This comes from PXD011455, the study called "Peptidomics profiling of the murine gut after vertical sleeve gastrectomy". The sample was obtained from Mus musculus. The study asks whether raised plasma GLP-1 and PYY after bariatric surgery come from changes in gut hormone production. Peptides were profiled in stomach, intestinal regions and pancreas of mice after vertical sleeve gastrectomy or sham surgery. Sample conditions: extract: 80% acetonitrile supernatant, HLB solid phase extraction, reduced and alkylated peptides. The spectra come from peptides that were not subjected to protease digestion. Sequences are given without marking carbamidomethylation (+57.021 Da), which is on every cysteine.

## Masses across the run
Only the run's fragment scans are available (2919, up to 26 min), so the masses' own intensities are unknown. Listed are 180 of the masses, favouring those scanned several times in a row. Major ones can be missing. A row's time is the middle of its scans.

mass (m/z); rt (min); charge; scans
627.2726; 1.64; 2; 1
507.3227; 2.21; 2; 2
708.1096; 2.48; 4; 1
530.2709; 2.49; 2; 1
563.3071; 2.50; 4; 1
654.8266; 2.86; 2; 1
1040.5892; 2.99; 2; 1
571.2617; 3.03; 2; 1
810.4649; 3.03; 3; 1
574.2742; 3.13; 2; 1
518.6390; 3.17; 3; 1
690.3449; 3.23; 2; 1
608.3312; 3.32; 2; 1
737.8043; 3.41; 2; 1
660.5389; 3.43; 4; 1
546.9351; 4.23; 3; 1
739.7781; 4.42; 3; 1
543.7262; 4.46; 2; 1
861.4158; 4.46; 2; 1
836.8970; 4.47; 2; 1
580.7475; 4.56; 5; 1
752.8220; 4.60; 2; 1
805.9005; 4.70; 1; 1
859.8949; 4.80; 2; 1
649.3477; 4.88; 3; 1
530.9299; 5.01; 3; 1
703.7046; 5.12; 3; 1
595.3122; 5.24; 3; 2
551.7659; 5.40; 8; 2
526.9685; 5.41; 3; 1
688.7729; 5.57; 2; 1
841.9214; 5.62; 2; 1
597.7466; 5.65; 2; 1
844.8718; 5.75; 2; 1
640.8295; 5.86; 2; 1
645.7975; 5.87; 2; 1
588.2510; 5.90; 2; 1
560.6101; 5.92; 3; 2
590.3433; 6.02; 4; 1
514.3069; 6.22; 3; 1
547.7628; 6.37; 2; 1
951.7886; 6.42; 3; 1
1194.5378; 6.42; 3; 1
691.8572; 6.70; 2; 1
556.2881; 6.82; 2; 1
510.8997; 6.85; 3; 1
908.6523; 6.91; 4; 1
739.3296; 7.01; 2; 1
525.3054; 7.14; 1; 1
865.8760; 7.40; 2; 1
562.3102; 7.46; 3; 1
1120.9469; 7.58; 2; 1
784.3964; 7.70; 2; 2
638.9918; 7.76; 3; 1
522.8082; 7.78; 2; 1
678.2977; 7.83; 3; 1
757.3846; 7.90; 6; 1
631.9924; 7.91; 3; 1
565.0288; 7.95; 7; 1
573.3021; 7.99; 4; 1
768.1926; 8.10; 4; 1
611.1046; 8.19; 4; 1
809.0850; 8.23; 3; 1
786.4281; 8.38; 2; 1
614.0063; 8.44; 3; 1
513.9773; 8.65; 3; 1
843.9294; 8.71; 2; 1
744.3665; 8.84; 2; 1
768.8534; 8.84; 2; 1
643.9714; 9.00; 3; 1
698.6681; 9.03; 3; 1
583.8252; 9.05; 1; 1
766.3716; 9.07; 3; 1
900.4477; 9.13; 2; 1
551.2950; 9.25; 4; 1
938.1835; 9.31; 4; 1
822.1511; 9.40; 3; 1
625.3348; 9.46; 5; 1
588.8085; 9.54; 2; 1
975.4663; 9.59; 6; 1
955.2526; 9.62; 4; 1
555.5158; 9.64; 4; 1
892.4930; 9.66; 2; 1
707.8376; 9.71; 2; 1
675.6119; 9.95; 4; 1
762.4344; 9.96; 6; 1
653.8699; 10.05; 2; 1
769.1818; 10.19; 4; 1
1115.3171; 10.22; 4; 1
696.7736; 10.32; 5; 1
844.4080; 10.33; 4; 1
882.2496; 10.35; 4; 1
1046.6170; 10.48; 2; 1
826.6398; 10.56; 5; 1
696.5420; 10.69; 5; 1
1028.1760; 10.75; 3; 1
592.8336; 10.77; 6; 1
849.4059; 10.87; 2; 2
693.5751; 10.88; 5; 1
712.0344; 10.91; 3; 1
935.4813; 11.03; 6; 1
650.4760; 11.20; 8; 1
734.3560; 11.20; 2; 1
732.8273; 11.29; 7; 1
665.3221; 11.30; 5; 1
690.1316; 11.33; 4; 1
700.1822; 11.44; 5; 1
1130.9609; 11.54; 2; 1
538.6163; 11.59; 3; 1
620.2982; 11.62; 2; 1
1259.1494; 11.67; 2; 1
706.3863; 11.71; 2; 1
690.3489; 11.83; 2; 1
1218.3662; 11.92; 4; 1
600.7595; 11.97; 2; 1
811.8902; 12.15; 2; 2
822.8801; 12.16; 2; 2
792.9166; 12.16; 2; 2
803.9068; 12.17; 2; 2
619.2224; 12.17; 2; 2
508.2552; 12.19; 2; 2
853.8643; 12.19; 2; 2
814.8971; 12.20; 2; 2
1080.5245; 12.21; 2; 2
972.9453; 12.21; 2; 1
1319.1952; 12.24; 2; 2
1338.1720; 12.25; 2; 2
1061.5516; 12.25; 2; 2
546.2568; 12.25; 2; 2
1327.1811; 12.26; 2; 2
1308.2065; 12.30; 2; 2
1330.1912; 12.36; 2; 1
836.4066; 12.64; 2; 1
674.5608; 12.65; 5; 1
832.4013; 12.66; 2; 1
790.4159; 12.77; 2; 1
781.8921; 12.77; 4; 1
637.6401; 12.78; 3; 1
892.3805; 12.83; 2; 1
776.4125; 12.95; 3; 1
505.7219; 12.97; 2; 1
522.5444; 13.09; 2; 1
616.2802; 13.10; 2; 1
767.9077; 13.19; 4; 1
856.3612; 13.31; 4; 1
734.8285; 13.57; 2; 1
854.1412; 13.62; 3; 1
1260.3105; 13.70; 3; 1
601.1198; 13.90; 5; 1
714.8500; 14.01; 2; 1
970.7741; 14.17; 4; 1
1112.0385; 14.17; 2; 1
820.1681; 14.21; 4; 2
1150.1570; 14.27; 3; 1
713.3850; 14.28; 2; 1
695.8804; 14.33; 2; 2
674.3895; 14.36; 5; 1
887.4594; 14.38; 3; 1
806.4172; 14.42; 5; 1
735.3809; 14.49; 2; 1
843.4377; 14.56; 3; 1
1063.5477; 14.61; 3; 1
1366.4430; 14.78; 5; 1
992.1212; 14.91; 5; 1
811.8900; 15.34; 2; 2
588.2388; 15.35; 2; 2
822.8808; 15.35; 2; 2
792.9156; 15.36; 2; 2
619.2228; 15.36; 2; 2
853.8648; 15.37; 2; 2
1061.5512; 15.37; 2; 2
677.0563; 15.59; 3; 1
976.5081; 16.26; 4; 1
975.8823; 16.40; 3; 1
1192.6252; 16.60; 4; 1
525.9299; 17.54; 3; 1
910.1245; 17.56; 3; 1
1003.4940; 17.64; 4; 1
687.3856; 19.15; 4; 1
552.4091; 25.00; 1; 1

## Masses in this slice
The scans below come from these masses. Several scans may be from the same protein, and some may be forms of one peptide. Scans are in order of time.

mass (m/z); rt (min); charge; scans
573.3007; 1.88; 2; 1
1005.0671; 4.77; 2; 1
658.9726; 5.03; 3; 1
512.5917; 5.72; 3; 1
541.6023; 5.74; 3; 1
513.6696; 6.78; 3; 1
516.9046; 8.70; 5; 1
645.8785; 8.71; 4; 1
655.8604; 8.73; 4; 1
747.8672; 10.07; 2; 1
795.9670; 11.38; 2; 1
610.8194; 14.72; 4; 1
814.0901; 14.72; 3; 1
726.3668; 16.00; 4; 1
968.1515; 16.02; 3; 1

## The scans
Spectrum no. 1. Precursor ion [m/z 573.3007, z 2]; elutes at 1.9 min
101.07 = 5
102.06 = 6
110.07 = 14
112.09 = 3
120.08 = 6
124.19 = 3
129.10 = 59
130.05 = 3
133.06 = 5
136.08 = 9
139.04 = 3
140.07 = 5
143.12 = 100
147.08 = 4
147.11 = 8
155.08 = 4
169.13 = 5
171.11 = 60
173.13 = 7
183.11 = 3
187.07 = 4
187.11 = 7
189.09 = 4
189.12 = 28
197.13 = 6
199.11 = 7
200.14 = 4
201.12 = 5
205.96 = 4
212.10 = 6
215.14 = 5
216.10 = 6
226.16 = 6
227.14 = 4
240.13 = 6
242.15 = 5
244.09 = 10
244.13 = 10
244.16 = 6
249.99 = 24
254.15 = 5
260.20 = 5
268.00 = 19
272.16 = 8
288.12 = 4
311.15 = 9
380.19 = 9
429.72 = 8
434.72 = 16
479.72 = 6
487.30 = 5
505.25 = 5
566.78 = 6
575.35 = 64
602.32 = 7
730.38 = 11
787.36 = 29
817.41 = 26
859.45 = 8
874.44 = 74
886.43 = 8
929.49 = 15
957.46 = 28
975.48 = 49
Likeliest peptide: GLTGSQDRAAVA
Assignment confidence: 99%
Alternatives: nothing close
From: Ubiquitin-like modifier-activating enzyme 1 (Uba1, Q02053)
Fragment annotation:
189.12 → y2
487.30 → y5
602.32 → y6
730.38 → y7
817.41 → y8
874.44 → y9
975.48 → y10
171.11 → b2
272.16 → b3
886.43 → b9
957.46 → b10
242.15 → y3-H2O
254.15 → b3-H2O
434.72 → b9-H2O²⁺
143.12 → a2
244.16 → a3
197.13 → internal LT-H2O
215.14 → internal LT
216.10 → internal SQ
244.09 → internal QD
101.07 → imm. Q
112.09 → imm. R-NH3

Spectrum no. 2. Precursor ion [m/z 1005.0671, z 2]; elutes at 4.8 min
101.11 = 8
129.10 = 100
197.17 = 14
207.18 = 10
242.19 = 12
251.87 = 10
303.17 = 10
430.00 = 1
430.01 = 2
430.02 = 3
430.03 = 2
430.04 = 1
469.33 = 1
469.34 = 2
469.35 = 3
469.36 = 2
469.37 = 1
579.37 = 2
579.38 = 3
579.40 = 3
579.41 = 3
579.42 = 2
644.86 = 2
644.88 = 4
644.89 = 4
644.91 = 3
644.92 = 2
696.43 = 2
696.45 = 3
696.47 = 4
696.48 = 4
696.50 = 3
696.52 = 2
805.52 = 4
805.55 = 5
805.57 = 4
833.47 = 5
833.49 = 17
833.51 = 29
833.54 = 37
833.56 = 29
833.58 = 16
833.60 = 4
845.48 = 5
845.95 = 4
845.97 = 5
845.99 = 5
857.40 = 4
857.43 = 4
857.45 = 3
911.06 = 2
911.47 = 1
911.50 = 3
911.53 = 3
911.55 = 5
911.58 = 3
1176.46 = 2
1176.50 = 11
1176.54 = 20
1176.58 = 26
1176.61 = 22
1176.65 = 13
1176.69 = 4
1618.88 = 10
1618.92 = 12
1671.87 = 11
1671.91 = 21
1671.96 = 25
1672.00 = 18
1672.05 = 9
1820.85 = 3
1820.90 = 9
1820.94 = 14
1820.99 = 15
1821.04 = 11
Likeliest peptide: KVLKQVHPDTGISSKAMGI
Assignment confidence: 90%
Alternatives: nothing close
From: Histone H2B type 1-C/E/G (H2bc4, Q6ZWY9) (or a close relative)
Fragment annotation:
1176.58 → y12
469.35 → b4
696.48 → b6
833.54 → b7
1618.92 → b15
845.48 → b16²⁺
1820.99 → b17
579.40 → b5-H2O
1671.96 → b16-H2O
101.11 → a1
303.17 → internal SSK

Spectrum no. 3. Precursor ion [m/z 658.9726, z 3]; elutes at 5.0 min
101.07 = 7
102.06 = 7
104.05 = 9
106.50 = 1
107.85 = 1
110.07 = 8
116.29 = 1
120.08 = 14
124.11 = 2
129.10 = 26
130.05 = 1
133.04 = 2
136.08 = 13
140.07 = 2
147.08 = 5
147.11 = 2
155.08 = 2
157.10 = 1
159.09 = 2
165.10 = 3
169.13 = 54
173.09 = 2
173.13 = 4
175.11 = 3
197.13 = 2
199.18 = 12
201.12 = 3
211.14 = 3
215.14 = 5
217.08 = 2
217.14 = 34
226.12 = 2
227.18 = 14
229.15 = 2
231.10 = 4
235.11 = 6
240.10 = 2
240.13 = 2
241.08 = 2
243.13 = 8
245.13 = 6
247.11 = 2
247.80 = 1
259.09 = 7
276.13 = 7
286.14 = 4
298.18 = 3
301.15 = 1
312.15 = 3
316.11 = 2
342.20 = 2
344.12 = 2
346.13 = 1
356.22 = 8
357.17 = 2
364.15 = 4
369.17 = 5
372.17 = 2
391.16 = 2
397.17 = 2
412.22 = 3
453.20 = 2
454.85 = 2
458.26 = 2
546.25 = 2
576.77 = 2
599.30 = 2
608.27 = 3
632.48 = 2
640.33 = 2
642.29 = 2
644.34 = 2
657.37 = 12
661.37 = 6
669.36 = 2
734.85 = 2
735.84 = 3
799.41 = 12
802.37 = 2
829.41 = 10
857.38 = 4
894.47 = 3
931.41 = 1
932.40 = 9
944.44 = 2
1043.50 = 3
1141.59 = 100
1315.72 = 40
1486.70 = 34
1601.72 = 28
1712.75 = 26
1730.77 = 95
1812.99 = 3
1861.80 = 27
Likeliest peptide: LMEDTEDWRPRPGTGQS
Assignment confidence: 90%
Alternatives: nothing close
From: PDZ and LIM domain protein 7 (Pdlim7, Q3TJD7)
Fragment annotation:
546.25 → y6
799.41 → y8
1141.59 → y10
1486.70 → y13
1601.72 → y14
1730.77 → y15
1861.80 → y16
931.41 → y16²⁺
245.13 → b2
217.08 → y2-NH3
734.85 → y13-H2O²⁺
1712.75 → y15-H2O
857.38 → y15-NH3²⁺
217.14 → a2
155.08 → internal PG
231.10 → internal TE
101.07 → imm. Q
102.06 → imm. E
104.05 → imm. M
159.09 → imm. W

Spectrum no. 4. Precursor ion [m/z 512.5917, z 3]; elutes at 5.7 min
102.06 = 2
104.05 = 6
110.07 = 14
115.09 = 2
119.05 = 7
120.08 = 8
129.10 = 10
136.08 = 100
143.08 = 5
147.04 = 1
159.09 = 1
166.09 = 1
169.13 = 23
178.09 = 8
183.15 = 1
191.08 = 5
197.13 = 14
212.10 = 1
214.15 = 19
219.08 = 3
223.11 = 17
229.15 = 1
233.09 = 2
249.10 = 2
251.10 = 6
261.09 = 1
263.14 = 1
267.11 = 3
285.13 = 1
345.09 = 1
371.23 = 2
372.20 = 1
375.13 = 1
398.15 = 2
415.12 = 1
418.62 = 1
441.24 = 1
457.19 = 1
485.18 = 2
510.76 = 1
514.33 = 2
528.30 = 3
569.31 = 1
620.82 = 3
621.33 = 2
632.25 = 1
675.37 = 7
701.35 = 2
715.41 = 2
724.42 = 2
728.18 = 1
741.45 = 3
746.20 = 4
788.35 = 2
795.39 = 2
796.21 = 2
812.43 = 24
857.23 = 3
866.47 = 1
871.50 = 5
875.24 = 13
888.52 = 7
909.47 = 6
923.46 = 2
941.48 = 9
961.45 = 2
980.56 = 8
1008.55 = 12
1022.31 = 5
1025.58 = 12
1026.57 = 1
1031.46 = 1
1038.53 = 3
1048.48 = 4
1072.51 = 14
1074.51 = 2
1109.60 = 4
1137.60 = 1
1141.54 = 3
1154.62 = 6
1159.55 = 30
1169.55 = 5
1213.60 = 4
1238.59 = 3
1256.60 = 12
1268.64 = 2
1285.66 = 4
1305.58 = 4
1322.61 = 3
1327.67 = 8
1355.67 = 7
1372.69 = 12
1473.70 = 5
Likeliest peptide: YSMEHFRWGKPV-[Amidated]
Assignment confidence: 99%
Alternatives: nothing close
From: Pro-opiomelanocortin (Pomc, P01193)
Fragment annotation:
214.15 → y2
741.45 → y6
371.23 → y6²⁺
888.52 → y7
1025.58 → y8
1154.62 → y9
1285.66 → y10
1372.69 → y11
251.10 → b2
1322.61 → b10
724.42 → y6-NH3
871.50 → y7-NH3
1008.55 → y8-NH3
1137.60 → y9-NH3
1268.64 → y10-NH3
1355.67 → y11-NH3
233.09 → b2-H2O
1305.58 → b10-NH3
223.11 → a2
191.08 → internal SM-CO
219.08 → internal SM
249.10 → internal EH-H2O
261.09 → internal ME
267.11 → internal EH
285.13 → internal HF
372.20 → internal WGK
398.15 → internal MEH
485.18 → internal SMEH
528.30 → internal RWGK
102.06 → imm. E
104.05 → imm. M
110.07 → imm. H
120.08 → imm. F
136.08 → imm. Y
159.09 → imm. W

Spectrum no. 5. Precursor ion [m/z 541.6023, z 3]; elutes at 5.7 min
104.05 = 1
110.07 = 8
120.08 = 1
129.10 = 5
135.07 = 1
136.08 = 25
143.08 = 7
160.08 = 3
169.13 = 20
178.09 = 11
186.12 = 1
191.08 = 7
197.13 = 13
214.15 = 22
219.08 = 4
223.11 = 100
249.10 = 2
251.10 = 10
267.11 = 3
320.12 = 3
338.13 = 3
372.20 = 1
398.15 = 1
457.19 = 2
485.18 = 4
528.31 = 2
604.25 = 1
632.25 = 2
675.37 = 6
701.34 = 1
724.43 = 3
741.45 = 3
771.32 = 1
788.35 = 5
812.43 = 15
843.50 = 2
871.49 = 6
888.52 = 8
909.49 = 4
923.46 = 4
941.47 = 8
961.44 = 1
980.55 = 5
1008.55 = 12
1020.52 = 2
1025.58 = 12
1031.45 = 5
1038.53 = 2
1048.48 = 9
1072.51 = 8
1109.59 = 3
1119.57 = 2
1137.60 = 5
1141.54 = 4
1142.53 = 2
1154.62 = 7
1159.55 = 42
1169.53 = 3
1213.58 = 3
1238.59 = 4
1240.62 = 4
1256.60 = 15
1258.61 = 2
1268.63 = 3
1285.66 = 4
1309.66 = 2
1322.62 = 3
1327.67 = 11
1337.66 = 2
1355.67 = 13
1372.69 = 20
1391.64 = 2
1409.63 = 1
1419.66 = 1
Against scan 4, the neutral mass is about 87.03 Da heavier. Shared peaks include scan 4's y2, y6, y7, y8, y9, y10 and y11. Shifted by that mass: that scan's b2 to 338.13 (b3 here), b10 to 1409.63 (b11 here).
Likeliest peptide: SYSMEHFRWGKPV-[Amidated]
Assignment confidence: 99%
Alternatives: nothing close
From: Pro-opiomelanocortin (Pomc, P01193)
Fragment annotation:
214.15 → y2
741.45 → y6
888.52 → y7
1025.58 → y8
1154.62 → y9
1285.66 → y10
1372.69 → y11
251.10 → b2
338.13 → b3
1409.63 → b11
724.43 → y6-NH3
871.49 → y7-NH3
1008.55 → y8-NH3
1137.60 → y9-NH3
1268.63 → y10-NH3
1355.67 → y11-NH3
320.12 → b3-H2O
604.25 → b9-NH3²⁺
1391.64 → b11-H2O
223.11 → a2
186.12 → internal GK
191.08 → internal SM-CO
219.08 → internal SM
249.10 → internal EH-H2O
267.11 → internal EH
372.20 → internal WGK
398.15 → internal MEH
485.18 → internal SMEH
528.31 → internal RWGK
104.05 → imm. M
110.07 → imm. H
120.08 → imm. F
136.08 → imm. Y

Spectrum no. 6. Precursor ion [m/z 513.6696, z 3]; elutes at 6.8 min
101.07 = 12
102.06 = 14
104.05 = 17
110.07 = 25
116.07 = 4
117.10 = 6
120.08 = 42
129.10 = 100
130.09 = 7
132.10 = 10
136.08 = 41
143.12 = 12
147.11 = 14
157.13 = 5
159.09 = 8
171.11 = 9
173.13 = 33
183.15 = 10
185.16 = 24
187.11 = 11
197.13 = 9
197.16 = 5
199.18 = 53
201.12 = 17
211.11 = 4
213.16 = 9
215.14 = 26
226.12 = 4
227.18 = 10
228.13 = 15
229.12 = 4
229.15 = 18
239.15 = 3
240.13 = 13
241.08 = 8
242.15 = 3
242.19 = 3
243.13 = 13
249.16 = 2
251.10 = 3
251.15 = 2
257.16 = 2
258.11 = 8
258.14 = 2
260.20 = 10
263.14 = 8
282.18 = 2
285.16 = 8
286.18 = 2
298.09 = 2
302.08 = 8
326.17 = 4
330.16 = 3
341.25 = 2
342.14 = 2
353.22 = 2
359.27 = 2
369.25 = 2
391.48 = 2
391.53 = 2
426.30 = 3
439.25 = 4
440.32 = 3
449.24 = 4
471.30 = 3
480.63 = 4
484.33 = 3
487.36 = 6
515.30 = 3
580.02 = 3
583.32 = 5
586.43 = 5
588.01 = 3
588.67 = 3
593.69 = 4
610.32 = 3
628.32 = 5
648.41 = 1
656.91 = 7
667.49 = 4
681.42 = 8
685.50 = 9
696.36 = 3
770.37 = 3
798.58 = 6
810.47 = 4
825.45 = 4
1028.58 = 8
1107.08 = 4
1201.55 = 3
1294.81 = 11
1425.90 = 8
Likeliest peptide: LIEEQKIVVKVLK
Assignment confidence: 99%
Alternatives: nothing close
From: Large ribosomal subunit protein eL34 (Rpl34, Q9D1R9)
Fragment annotation:
147.11 → y1
260.20 → y2
359.27 → y3
487.36 → y4
586.43 → y5
685.50 → y6
798.58 → y7
656.91 → y11²⁺
1425.90 → y12
227.18 → b2
129.10 → y1-H2O
130.09 → y1-NH3
242.19 → y2-H2O
341.25 → y3-H2O
1294.81 → y11-H2O
199.18 → a2
101.07 → imm. Q
102.06 → imm. E

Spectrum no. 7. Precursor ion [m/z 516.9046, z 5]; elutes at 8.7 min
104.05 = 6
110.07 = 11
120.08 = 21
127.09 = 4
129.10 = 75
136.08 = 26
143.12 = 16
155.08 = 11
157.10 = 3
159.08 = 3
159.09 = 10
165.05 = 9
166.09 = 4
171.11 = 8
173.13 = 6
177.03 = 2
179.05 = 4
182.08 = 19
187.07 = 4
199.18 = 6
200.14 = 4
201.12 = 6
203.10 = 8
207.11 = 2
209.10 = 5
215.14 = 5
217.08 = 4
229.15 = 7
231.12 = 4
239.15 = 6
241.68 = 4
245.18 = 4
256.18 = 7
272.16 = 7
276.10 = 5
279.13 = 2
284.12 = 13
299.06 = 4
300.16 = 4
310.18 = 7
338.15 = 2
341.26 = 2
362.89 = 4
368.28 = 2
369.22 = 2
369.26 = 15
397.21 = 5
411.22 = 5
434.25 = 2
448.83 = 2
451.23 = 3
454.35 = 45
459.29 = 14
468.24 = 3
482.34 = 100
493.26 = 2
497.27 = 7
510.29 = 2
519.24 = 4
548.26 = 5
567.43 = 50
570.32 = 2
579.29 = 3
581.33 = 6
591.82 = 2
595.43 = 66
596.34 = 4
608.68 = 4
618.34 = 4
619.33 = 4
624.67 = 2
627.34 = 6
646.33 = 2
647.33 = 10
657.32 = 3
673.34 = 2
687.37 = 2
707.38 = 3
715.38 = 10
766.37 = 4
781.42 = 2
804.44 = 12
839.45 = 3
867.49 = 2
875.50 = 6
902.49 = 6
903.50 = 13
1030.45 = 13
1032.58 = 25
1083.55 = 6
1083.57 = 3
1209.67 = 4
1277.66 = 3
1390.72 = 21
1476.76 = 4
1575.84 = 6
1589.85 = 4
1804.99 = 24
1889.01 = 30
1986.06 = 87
Likeliest peptide: VRLLLPGELAKHAVSEGTKAVTKY
Assignment confidence: 99%
Alternatives: nothing close
From: Histone H2B type 1-C/E/G (H2bc4, Q6ZWY9) (or a close relative)
Fragment annotation:
182.08 → y1
310.18 → y2
411.22 → y3
510.29 → y4
581.33 → y5
867.49 → y8
434.25 → y8²⁺
1083.57 → y10
591.82 → y11²⁺
627.34 → y12²⁺
1390.72 → y13
1589.85 → y15
1889.01 → y18
1986.06 → y19
256.18 → b2
369.26 → b3
482.34 → b4
241.68 → b4²⁺
595.43 → b5
493.26 → y4-NH3
618.34 → y12-H2O²⁺
239.15 → b2-NH3
120.08 → b2-NH3²⁺
341.26 → a3
454.35 → a4
567.43 → a5
127.09 → internal PG-CO
143.12 → internal AV-CO
155.08 → internal PG
159.08 → internal GT
171.11 → internal AV
173.13 → internal VT-CO
187.07 → internal GE
200.14 → internal AK
201.12 → internal VT
209.10 → internal HA
217.08 → internal SE
272.16 → internal AVT
284.12 → internal PGE
300.16 → internal GEL
397.21 → internal LPGE
468.24 → internal PGELA
596.34 → internal PGELAK
110.07 → imm. H
136.08 → imm. Y

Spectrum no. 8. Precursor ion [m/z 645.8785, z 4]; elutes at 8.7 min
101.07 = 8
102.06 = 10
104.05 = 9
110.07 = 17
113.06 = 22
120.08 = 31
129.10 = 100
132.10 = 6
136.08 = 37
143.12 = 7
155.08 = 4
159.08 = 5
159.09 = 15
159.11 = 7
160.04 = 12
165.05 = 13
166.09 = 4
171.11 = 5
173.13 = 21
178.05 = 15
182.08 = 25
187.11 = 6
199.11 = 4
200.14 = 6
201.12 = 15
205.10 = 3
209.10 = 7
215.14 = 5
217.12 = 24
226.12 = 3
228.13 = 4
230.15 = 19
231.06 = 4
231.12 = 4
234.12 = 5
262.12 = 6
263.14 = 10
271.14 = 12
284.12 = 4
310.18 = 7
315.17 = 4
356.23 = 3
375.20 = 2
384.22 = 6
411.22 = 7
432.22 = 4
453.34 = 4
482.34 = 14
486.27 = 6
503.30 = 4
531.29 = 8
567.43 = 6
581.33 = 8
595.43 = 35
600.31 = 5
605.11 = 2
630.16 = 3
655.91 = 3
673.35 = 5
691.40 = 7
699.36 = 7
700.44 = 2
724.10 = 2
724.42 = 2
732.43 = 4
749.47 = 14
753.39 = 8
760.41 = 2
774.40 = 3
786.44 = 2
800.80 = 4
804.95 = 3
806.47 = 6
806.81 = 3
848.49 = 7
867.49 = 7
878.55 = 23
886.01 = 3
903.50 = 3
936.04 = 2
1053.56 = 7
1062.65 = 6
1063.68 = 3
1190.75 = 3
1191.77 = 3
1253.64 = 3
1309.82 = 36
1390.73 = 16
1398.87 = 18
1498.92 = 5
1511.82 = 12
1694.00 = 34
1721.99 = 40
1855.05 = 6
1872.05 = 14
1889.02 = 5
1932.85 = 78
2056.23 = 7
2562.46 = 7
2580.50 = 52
The same neutral mass as scan 7, at another charge and at about the same time. The peaks in common include that scan's b5, y1, y2, y3, y5, y8, y13 and y18.
Likeliest peptide: VRLLLPGELAKHAVSEGTKAVTKY
Assignment confidence: 99%
Alternatives: nothing close
From: Histone H2B type 1-C/E/G (H2bc4, Q6ZWY9) (or a close relative)
Fragment annotation:
182.08 → y1
310.18 → y2
411.22 → y3
581.33 → y5
867.49 → y8
1390.73 → y13
1889.02 → y18
482.34 → b4
595.43 → b5
878.55 → b8
1062.65 → b10
1190.75 → b11
1398.87 → b13
749.47 → b14²⁺
886.01 → b17²⁺
1872.05 → b18
724.10 → b21³⁺
691.40 → y6-H2O
786.44 → y15-H2O²⁺
120.08 → b2-NH3²⁺
1309.82 → b12-H2O
655.91 → b12-NH3²⁺
848.49 → b16-H2O²⁺
1855.05 → b18-NH3
567.43 → a5
284.12 → internal PGE
102.06 → imm. E
110.07 → imm. H
136.08 → imm. Y

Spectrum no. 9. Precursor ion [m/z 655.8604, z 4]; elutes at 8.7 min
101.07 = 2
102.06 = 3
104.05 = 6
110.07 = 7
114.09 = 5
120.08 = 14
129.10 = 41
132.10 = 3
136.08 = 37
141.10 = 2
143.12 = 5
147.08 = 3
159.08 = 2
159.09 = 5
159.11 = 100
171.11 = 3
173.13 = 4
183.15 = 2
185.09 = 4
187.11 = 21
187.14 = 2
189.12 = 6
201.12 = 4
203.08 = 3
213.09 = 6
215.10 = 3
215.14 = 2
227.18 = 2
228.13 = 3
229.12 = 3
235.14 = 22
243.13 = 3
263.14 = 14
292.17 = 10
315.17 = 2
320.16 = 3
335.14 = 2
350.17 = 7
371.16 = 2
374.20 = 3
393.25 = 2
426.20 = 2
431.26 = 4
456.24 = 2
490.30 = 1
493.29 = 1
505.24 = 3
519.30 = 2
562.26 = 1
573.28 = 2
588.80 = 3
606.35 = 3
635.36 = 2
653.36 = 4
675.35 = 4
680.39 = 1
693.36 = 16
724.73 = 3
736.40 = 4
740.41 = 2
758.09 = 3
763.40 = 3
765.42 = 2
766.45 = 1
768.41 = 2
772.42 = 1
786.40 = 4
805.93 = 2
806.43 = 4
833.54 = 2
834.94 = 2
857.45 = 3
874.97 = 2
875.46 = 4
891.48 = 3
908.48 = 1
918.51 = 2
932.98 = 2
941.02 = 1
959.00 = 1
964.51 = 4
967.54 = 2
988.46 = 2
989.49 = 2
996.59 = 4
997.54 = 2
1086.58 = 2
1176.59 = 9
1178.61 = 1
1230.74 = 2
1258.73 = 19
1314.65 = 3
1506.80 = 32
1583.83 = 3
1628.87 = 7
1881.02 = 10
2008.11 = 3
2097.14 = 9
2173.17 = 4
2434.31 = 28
Likeliest peptide: SVYVYKVLKQVHPDTGISSKAMGI
Assignment confidence: 99%
Alternatives: nothing close
From: Histone H2B type 1-C/E/G (H2bc4, Q6ZWY9) (or a close relative)
Fragment annotation:
132.10 → y1
189.12 → y2
320.16 → y3
519.30 → y5
693.36 → y7
806.43 → y8
964.51 → y10
1176.59 → y12
588.80 → y12²⁺
834.94 → y16²⁺
891.48 → y17²⁺
1881.02 → y18
941.02 → y18²⁺
1086.58 → y20²⁺
724.73 → y20³⁺
2434.31 → y22
187.11 → b2
350.17 → b3
114.09 → y1-H2O
171.11 → y2-H2O
675.35 → y7-H2O
159.11 → a2
159.08 → internal TG
173.13 → internal IS-CO
185.09 → internal PD-CO
201.12 → internal IS
203.08 → internal AM
213.09 → internal PD
228.13 → internal QV
235.14 → internal VY-CO
263.14 → internal VY
292.17 → internal YK
371.16 → internal PDTG
374.20 → internal SSKA
426.20 → internal YVY
490.30 → internal VYKV
493.29 → internal KQVH
101.07 → imm. Q
104.05 → imm. M
110.07 → imm. H
136.08 → imm. Y

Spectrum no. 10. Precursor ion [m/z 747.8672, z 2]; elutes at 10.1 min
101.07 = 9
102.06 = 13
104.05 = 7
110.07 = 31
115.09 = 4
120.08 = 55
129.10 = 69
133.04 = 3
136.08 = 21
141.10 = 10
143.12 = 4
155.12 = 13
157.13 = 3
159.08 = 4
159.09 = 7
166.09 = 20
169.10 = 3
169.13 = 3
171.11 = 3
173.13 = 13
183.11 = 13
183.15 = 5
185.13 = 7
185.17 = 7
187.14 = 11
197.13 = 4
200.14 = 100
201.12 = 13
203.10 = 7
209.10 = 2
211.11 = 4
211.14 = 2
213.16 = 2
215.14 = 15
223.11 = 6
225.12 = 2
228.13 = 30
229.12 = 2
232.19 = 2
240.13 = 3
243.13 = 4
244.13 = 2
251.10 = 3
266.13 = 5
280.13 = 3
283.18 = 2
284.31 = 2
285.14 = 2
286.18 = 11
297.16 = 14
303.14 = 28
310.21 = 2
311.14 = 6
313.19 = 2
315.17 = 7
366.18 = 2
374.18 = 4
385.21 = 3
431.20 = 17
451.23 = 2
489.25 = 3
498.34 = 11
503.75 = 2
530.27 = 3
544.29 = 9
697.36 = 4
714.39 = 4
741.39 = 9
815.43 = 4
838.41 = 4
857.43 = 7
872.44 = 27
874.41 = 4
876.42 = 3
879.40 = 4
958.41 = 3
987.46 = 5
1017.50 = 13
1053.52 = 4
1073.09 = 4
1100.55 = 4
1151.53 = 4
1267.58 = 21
Likeliest peptide: NISYSDTGLLGAHF
Assignment confidence: 99%
Alternatives: nothing close
From: Cytochrome b-c1 complex subunit 1, mitochondrial (Uqcrc1, Q9CZ13)
Fragment annotation:
166.09 → y1
303.14 → y2
431.20 → y4
544.29 → y5
714.39 → y7
815.43 → y8
1017.50 → y10
228.13 → b2
315.17 → b3
211.11 → b2-NH3
297.16 → b3-H2O
200.14 → a2
143.12 → internal GL-CO
159.08 → internal TG
171.11 → internal GL
173.13 → internal IS-CO
183.11 → internal IS-H2O
201.12 → internal IS
209.10 → internal AH
223.11 → internal SY-CO
251.10 → internal SY
266.13 → internal GAH
110.07 → imm. H
120.08 → imm. F
136.08 → imm. Y

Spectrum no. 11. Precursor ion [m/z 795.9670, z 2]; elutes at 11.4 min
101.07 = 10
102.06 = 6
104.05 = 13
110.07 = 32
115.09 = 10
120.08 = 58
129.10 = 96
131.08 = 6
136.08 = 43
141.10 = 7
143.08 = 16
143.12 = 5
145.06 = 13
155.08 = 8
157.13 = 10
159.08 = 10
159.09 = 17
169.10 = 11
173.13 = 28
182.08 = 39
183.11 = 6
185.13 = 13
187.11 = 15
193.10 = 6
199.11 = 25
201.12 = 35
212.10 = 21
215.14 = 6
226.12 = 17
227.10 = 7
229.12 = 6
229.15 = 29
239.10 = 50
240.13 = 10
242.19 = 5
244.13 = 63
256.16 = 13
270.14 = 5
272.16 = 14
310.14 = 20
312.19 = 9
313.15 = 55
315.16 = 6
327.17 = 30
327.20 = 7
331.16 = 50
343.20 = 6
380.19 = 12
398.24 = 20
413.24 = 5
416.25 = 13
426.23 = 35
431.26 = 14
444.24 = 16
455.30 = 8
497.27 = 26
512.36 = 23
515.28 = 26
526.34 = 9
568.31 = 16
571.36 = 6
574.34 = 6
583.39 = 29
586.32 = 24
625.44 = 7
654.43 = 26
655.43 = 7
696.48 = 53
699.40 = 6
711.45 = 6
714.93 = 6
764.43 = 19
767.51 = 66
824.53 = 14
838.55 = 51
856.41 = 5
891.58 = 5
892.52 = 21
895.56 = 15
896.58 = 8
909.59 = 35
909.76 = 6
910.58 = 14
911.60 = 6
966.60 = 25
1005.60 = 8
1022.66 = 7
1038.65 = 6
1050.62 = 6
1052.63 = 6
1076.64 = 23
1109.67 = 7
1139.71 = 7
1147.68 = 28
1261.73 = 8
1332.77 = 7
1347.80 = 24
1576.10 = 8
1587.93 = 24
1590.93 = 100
Likeliest peptide: SGVSLAALKKALAAAGY
Assignment confidence: 99%
Alternatives: nothing close
From: Histone H1.4 (H1-4, P43274) (or a close relative)
Fragment annotation:
182.08 → y1
239.10 → y2
310.14 → y3
764.43 → y8
892.52 → y9
1005.60 → y10
1076.64 → y11
1147.68 → y12
574.34 → y12²⁺
1347.80 → y14
145.06 → b2
244.13 → b3
331.16 → b4
444.24 → b5
515.28 → b6
586.32 → b7
699.40 → b8
1139.71 → b12
714.93 → y15-H2O²⁺
226.12 → b3-H2O
313.15 → b4-H2O
426.23 → b5-H2O
497.27 → b6-H2O
568.31 → b7-H2O
416.25 → a5
256.16 → internal LAA
272.16 → internal SLA
327.20 → internal ALAA
343.20 → internal SLAA
136.08 → imm. Y

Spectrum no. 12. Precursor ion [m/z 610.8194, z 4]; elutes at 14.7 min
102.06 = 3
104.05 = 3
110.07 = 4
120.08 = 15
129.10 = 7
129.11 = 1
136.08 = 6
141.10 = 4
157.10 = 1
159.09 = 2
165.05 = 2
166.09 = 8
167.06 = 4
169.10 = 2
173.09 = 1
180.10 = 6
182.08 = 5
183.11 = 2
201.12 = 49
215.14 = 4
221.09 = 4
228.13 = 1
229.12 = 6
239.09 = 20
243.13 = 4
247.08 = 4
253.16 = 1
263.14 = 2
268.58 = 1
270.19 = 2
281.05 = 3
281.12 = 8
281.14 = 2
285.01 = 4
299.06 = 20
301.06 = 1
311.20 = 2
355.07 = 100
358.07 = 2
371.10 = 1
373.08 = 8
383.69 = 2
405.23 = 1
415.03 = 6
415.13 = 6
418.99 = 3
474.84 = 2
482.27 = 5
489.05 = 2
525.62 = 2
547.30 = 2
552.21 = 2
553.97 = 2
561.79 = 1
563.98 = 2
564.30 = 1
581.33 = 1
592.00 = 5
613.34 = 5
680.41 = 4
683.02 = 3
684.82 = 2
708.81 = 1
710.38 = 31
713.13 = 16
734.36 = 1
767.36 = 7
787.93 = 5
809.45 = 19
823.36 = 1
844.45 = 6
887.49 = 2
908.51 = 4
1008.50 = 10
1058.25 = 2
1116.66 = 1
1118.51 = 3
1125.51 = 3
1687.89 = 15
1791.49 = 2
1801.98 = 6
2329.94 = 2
Likeliest peptide: DLLRPDVVLETAWRHNIMDF
Assignment confidence: 90%
Alternatives: nothing close
From: Clathrin heavy chain 1 (Cltc, Q68FD5)
Fragment annotation:
166.09 → y1
281.12 → y2
1118.51 → y8
229.12 → b2
710.38 → b6
809.45 → b7
405.23 → b7²⁺
908.51 → b8
1801.98 → b15
201.12 → a2
102.06 → imm. E
104.05 → imm. M
110.07 → imm. H
120.08 → imm. F
159.09 → imm. W

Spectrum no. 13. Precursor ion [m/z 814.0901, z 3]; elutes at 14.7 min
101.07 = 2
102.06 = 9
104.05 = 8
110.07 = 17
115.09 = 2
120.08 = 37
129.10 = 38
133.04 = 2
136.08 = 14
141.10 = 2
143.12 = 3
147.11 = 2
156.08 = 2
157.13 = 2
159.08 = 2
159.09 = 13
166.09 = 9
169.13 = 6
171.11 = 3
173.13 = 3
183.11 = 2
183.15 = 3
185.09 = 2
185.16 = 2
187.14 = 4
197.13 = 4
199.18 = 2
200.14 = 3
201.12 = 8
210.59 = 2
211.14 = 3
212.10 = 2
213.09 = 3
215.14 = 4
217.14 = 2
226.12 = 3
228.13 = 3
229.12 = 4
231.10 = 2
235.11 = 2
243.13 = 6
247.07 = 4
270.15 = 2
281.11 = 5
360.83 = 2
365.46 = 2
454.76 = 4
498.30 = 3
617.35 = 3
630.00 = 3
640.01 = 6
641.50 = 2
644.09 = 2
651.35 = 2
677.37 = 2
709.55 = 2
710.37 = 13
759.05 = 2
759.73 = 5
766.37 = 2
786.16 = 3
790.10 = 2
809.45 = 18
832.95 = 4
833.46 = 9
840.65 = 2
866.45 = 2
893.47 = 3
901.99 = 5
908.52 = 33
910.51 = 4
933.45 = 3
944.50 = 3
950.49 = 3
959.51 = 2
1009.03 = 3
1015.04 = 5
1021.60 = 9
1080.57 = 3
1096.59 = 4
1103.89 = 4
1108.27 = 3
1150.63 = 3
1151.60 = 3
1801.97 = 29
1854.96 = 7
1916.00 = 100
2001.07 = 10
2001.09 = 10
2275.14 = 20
The same neutral mass as scan 12, in a different charge state and at about the same time. Recurring here: that scan's b2, b6, b7, b8, b15, y1 and y2.
Likeliest peptide: DLLRPDVVLETAWRHNIMDF
Assignment confidence: 99%
Alternatives: nothing close
From: Clathrin heavy chain 1 (Cltc, Q68FD5)
Fragment annotation:
166.09 → y1
281.11 → y2
229.12 → b2
498.30 → b4
710.37 → b6
809.45 → b7
908.52 → b8
454.76 → b8²⁺
1021.60 → b9
1150.63 → b10
832.95 → b14²⁺
1801.97 → b15
1916.00 → b16
1015.04 → b17²⁺
1080.57 → b18²⁺
2275.14 → b19
617.35 → b11-H2O²⁺
201.12 → a2
185.09 → internal PD-CO
200.14 → internal NI-CO
213.09 → internal PD
215.14 → internal LE-CO
228.13 → internal NI
231.10 → internal ET
243.13 → internal LE
247.07 → internal MD
102.06 → imm. E
104.05 → imm. M
110.07 → imm. H
120.08 → imm. F
159.09 → imm. W

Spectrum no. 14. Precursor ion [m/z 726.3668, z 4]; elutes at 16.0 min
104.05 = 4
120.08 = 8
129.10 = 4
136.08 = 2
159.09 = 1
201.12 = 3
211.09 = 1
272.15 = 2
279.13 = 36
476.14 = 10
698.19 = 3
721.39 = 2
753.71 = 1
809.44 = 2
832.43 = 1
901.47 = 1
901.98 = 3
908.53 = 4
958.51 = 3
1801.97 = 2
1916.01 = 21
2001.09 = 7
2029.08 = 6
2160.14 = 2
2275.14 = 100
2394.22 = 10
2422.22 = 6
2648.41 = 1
Relative to scan 12, this peptide measures about 462.19 Da heavier. Shared peaks include that scan's b7, b8 and b15.
Likeliest peptide: DLLRPDVVLETAWRHNIMDFAMPY
Assignment confidence: 90%
Alternatives: nothing close
From: Clathrin heavy chain 1 (Cltc, Q68FD5)
Fragment annotation:
279.13 → y2
809.44 → b7
908.53 → b8
1801.97 → b15
901.47 → b15²⁺
1916.01 → b16
958.51 → b16²⁺
2029.08 → b17
2160.14 → b18
2275.14 → b19
2422.22 → b20
201.12 → a2
2001.09 → a17
2394.22 → a20
104.05 → imm. M
120.08 → imm. F
136.08 → imm. Y
159.09 → imm. W

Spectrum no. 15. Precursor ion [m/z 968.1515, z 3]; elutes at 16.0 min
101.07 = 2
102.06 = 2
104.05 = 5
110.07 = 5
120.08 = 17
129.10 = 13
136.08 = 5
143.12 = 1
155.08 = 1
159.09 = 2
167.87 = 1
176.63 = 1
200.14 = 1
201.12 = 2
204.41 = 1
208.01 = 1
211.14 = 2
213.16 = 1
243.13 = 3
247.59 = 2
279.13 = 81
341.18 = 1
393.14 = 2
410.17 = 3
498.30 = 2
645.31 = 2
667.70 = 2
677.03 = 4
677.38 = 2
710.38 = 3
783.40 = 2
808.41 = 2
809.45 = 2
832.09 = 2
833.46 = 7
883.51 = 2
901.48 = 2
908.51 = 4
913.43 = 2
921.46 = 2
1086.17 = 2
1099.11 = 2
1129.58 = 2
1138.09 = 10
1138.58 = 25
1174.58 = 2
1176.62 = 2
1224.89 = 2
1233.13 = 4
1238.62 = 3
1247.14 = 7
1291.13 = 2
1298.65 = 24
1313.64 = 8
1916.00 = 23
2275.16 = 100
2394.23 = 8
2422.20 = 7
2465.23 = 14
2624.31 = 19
The same neutral mass as scan 14, in a different charge state and at about the same time. Recurring here: that scan's b7, b8, b15²⁺, b16, b19, b20 and y2.
Likeliest peptide: DLLRPDVVLETAWRHNIMDFAMPY
Assignment confidence: 90%
Alternatives: nothing close
From: Clathrin heavy chain 1 (Cltc, Q68FD5)
Fragment annotation:
279.13 → y2
410.17 → y3
498.30 → b4
710.38 → b6
809.45 → b7
908.51 → b8
901.48 → b15²⁺
1916.00 → b16
2275.16 → b19
1138.09 → b19²⁺
2422.20 → b20
1247.14 → b21²⁺
2624.31 → b22
1129.58 → b19-NH3²⁺
1238.62 → b21-NH3²⁺
201.12 → a2
2394.23 → a20
213.16 → internal VL
243.13 → internal LE
102.06 → imm. E
104.05 → imm. M
110.07 → imm. H
120.08 → imm. F
136.08 → imm. Y
159.09 → imm. W

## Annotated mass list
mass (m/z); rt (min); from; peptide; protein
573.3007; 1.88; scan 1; GLTGSQDRAAVA; Uba1
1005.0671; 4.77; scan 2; KVLKQVHPDTGISSKAMGI; H2bc4 (or a close relative)
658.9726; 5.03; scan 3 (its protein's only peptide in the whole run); LMEDTEDWRPRPGTGQS; Pdlim7 (rests on one peptide)
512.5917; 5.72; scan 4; YSMEHFRWGKPV-[Amidated]; Pomc
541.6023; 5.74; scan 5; SYSMEHFRWGKPV-[Amidated]; Pomc
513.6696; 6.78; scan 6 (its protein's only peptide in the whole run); LIEEQKIVVKVLK; Rpl34 (rests on one peptide)
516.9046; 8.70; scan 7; VRLLLPGELAKHAVSEGTKAVTKY; H2bc4 (or a close relative)
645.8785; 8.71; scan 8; VRLLLPGELAKHAVSEGTKAVTKY; H2bc4 (or a close relative)
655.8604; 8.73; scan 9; SVYVYKVLKQVHPDTGISSKAMGI; H2bc4 (or a close relative)
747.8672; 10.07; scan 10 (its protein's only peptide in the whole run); NISYSDTGLLGAHF; Uqcrc1 (rests on one peptide)
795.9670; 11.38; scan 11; SGVSLAALKKALAAAGY; H1-4 (or a close relative)
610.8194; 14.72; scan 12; DLLRPDVVLETAWRHNIMDF; Cltc
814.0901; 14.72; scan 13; DLLRPDVVLETAWRHNIMDF; Cltc
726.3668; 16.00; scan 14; DLLRPDVVLETAWRHNIMDFAMPY; Cltc
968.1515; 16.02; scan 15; DLLRPDVVLETAWRHNIMDFAMPY; Cltc

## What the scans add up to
- Scans 2, 7, 8 and 9: 3 peptides of Histone H2B type 1-C/E/G (H2bc4, Q6ZWY9). These scans cover residues 39-62 and 99-122 of its 126 residues. Each could also come from a close relative.
- Scans 4 and 5: 2 peptides of Pro-opiomelanocortin (Pomc, P01193). These scans cover residues 124-136 of its 235 residues.
- Scans 12, 13, 14 and 15: 2 peptides of Clathrin heavy chain 1 (Cltc, Q68FD5). These scans cover residues 1575-1598 of its 1675 residues.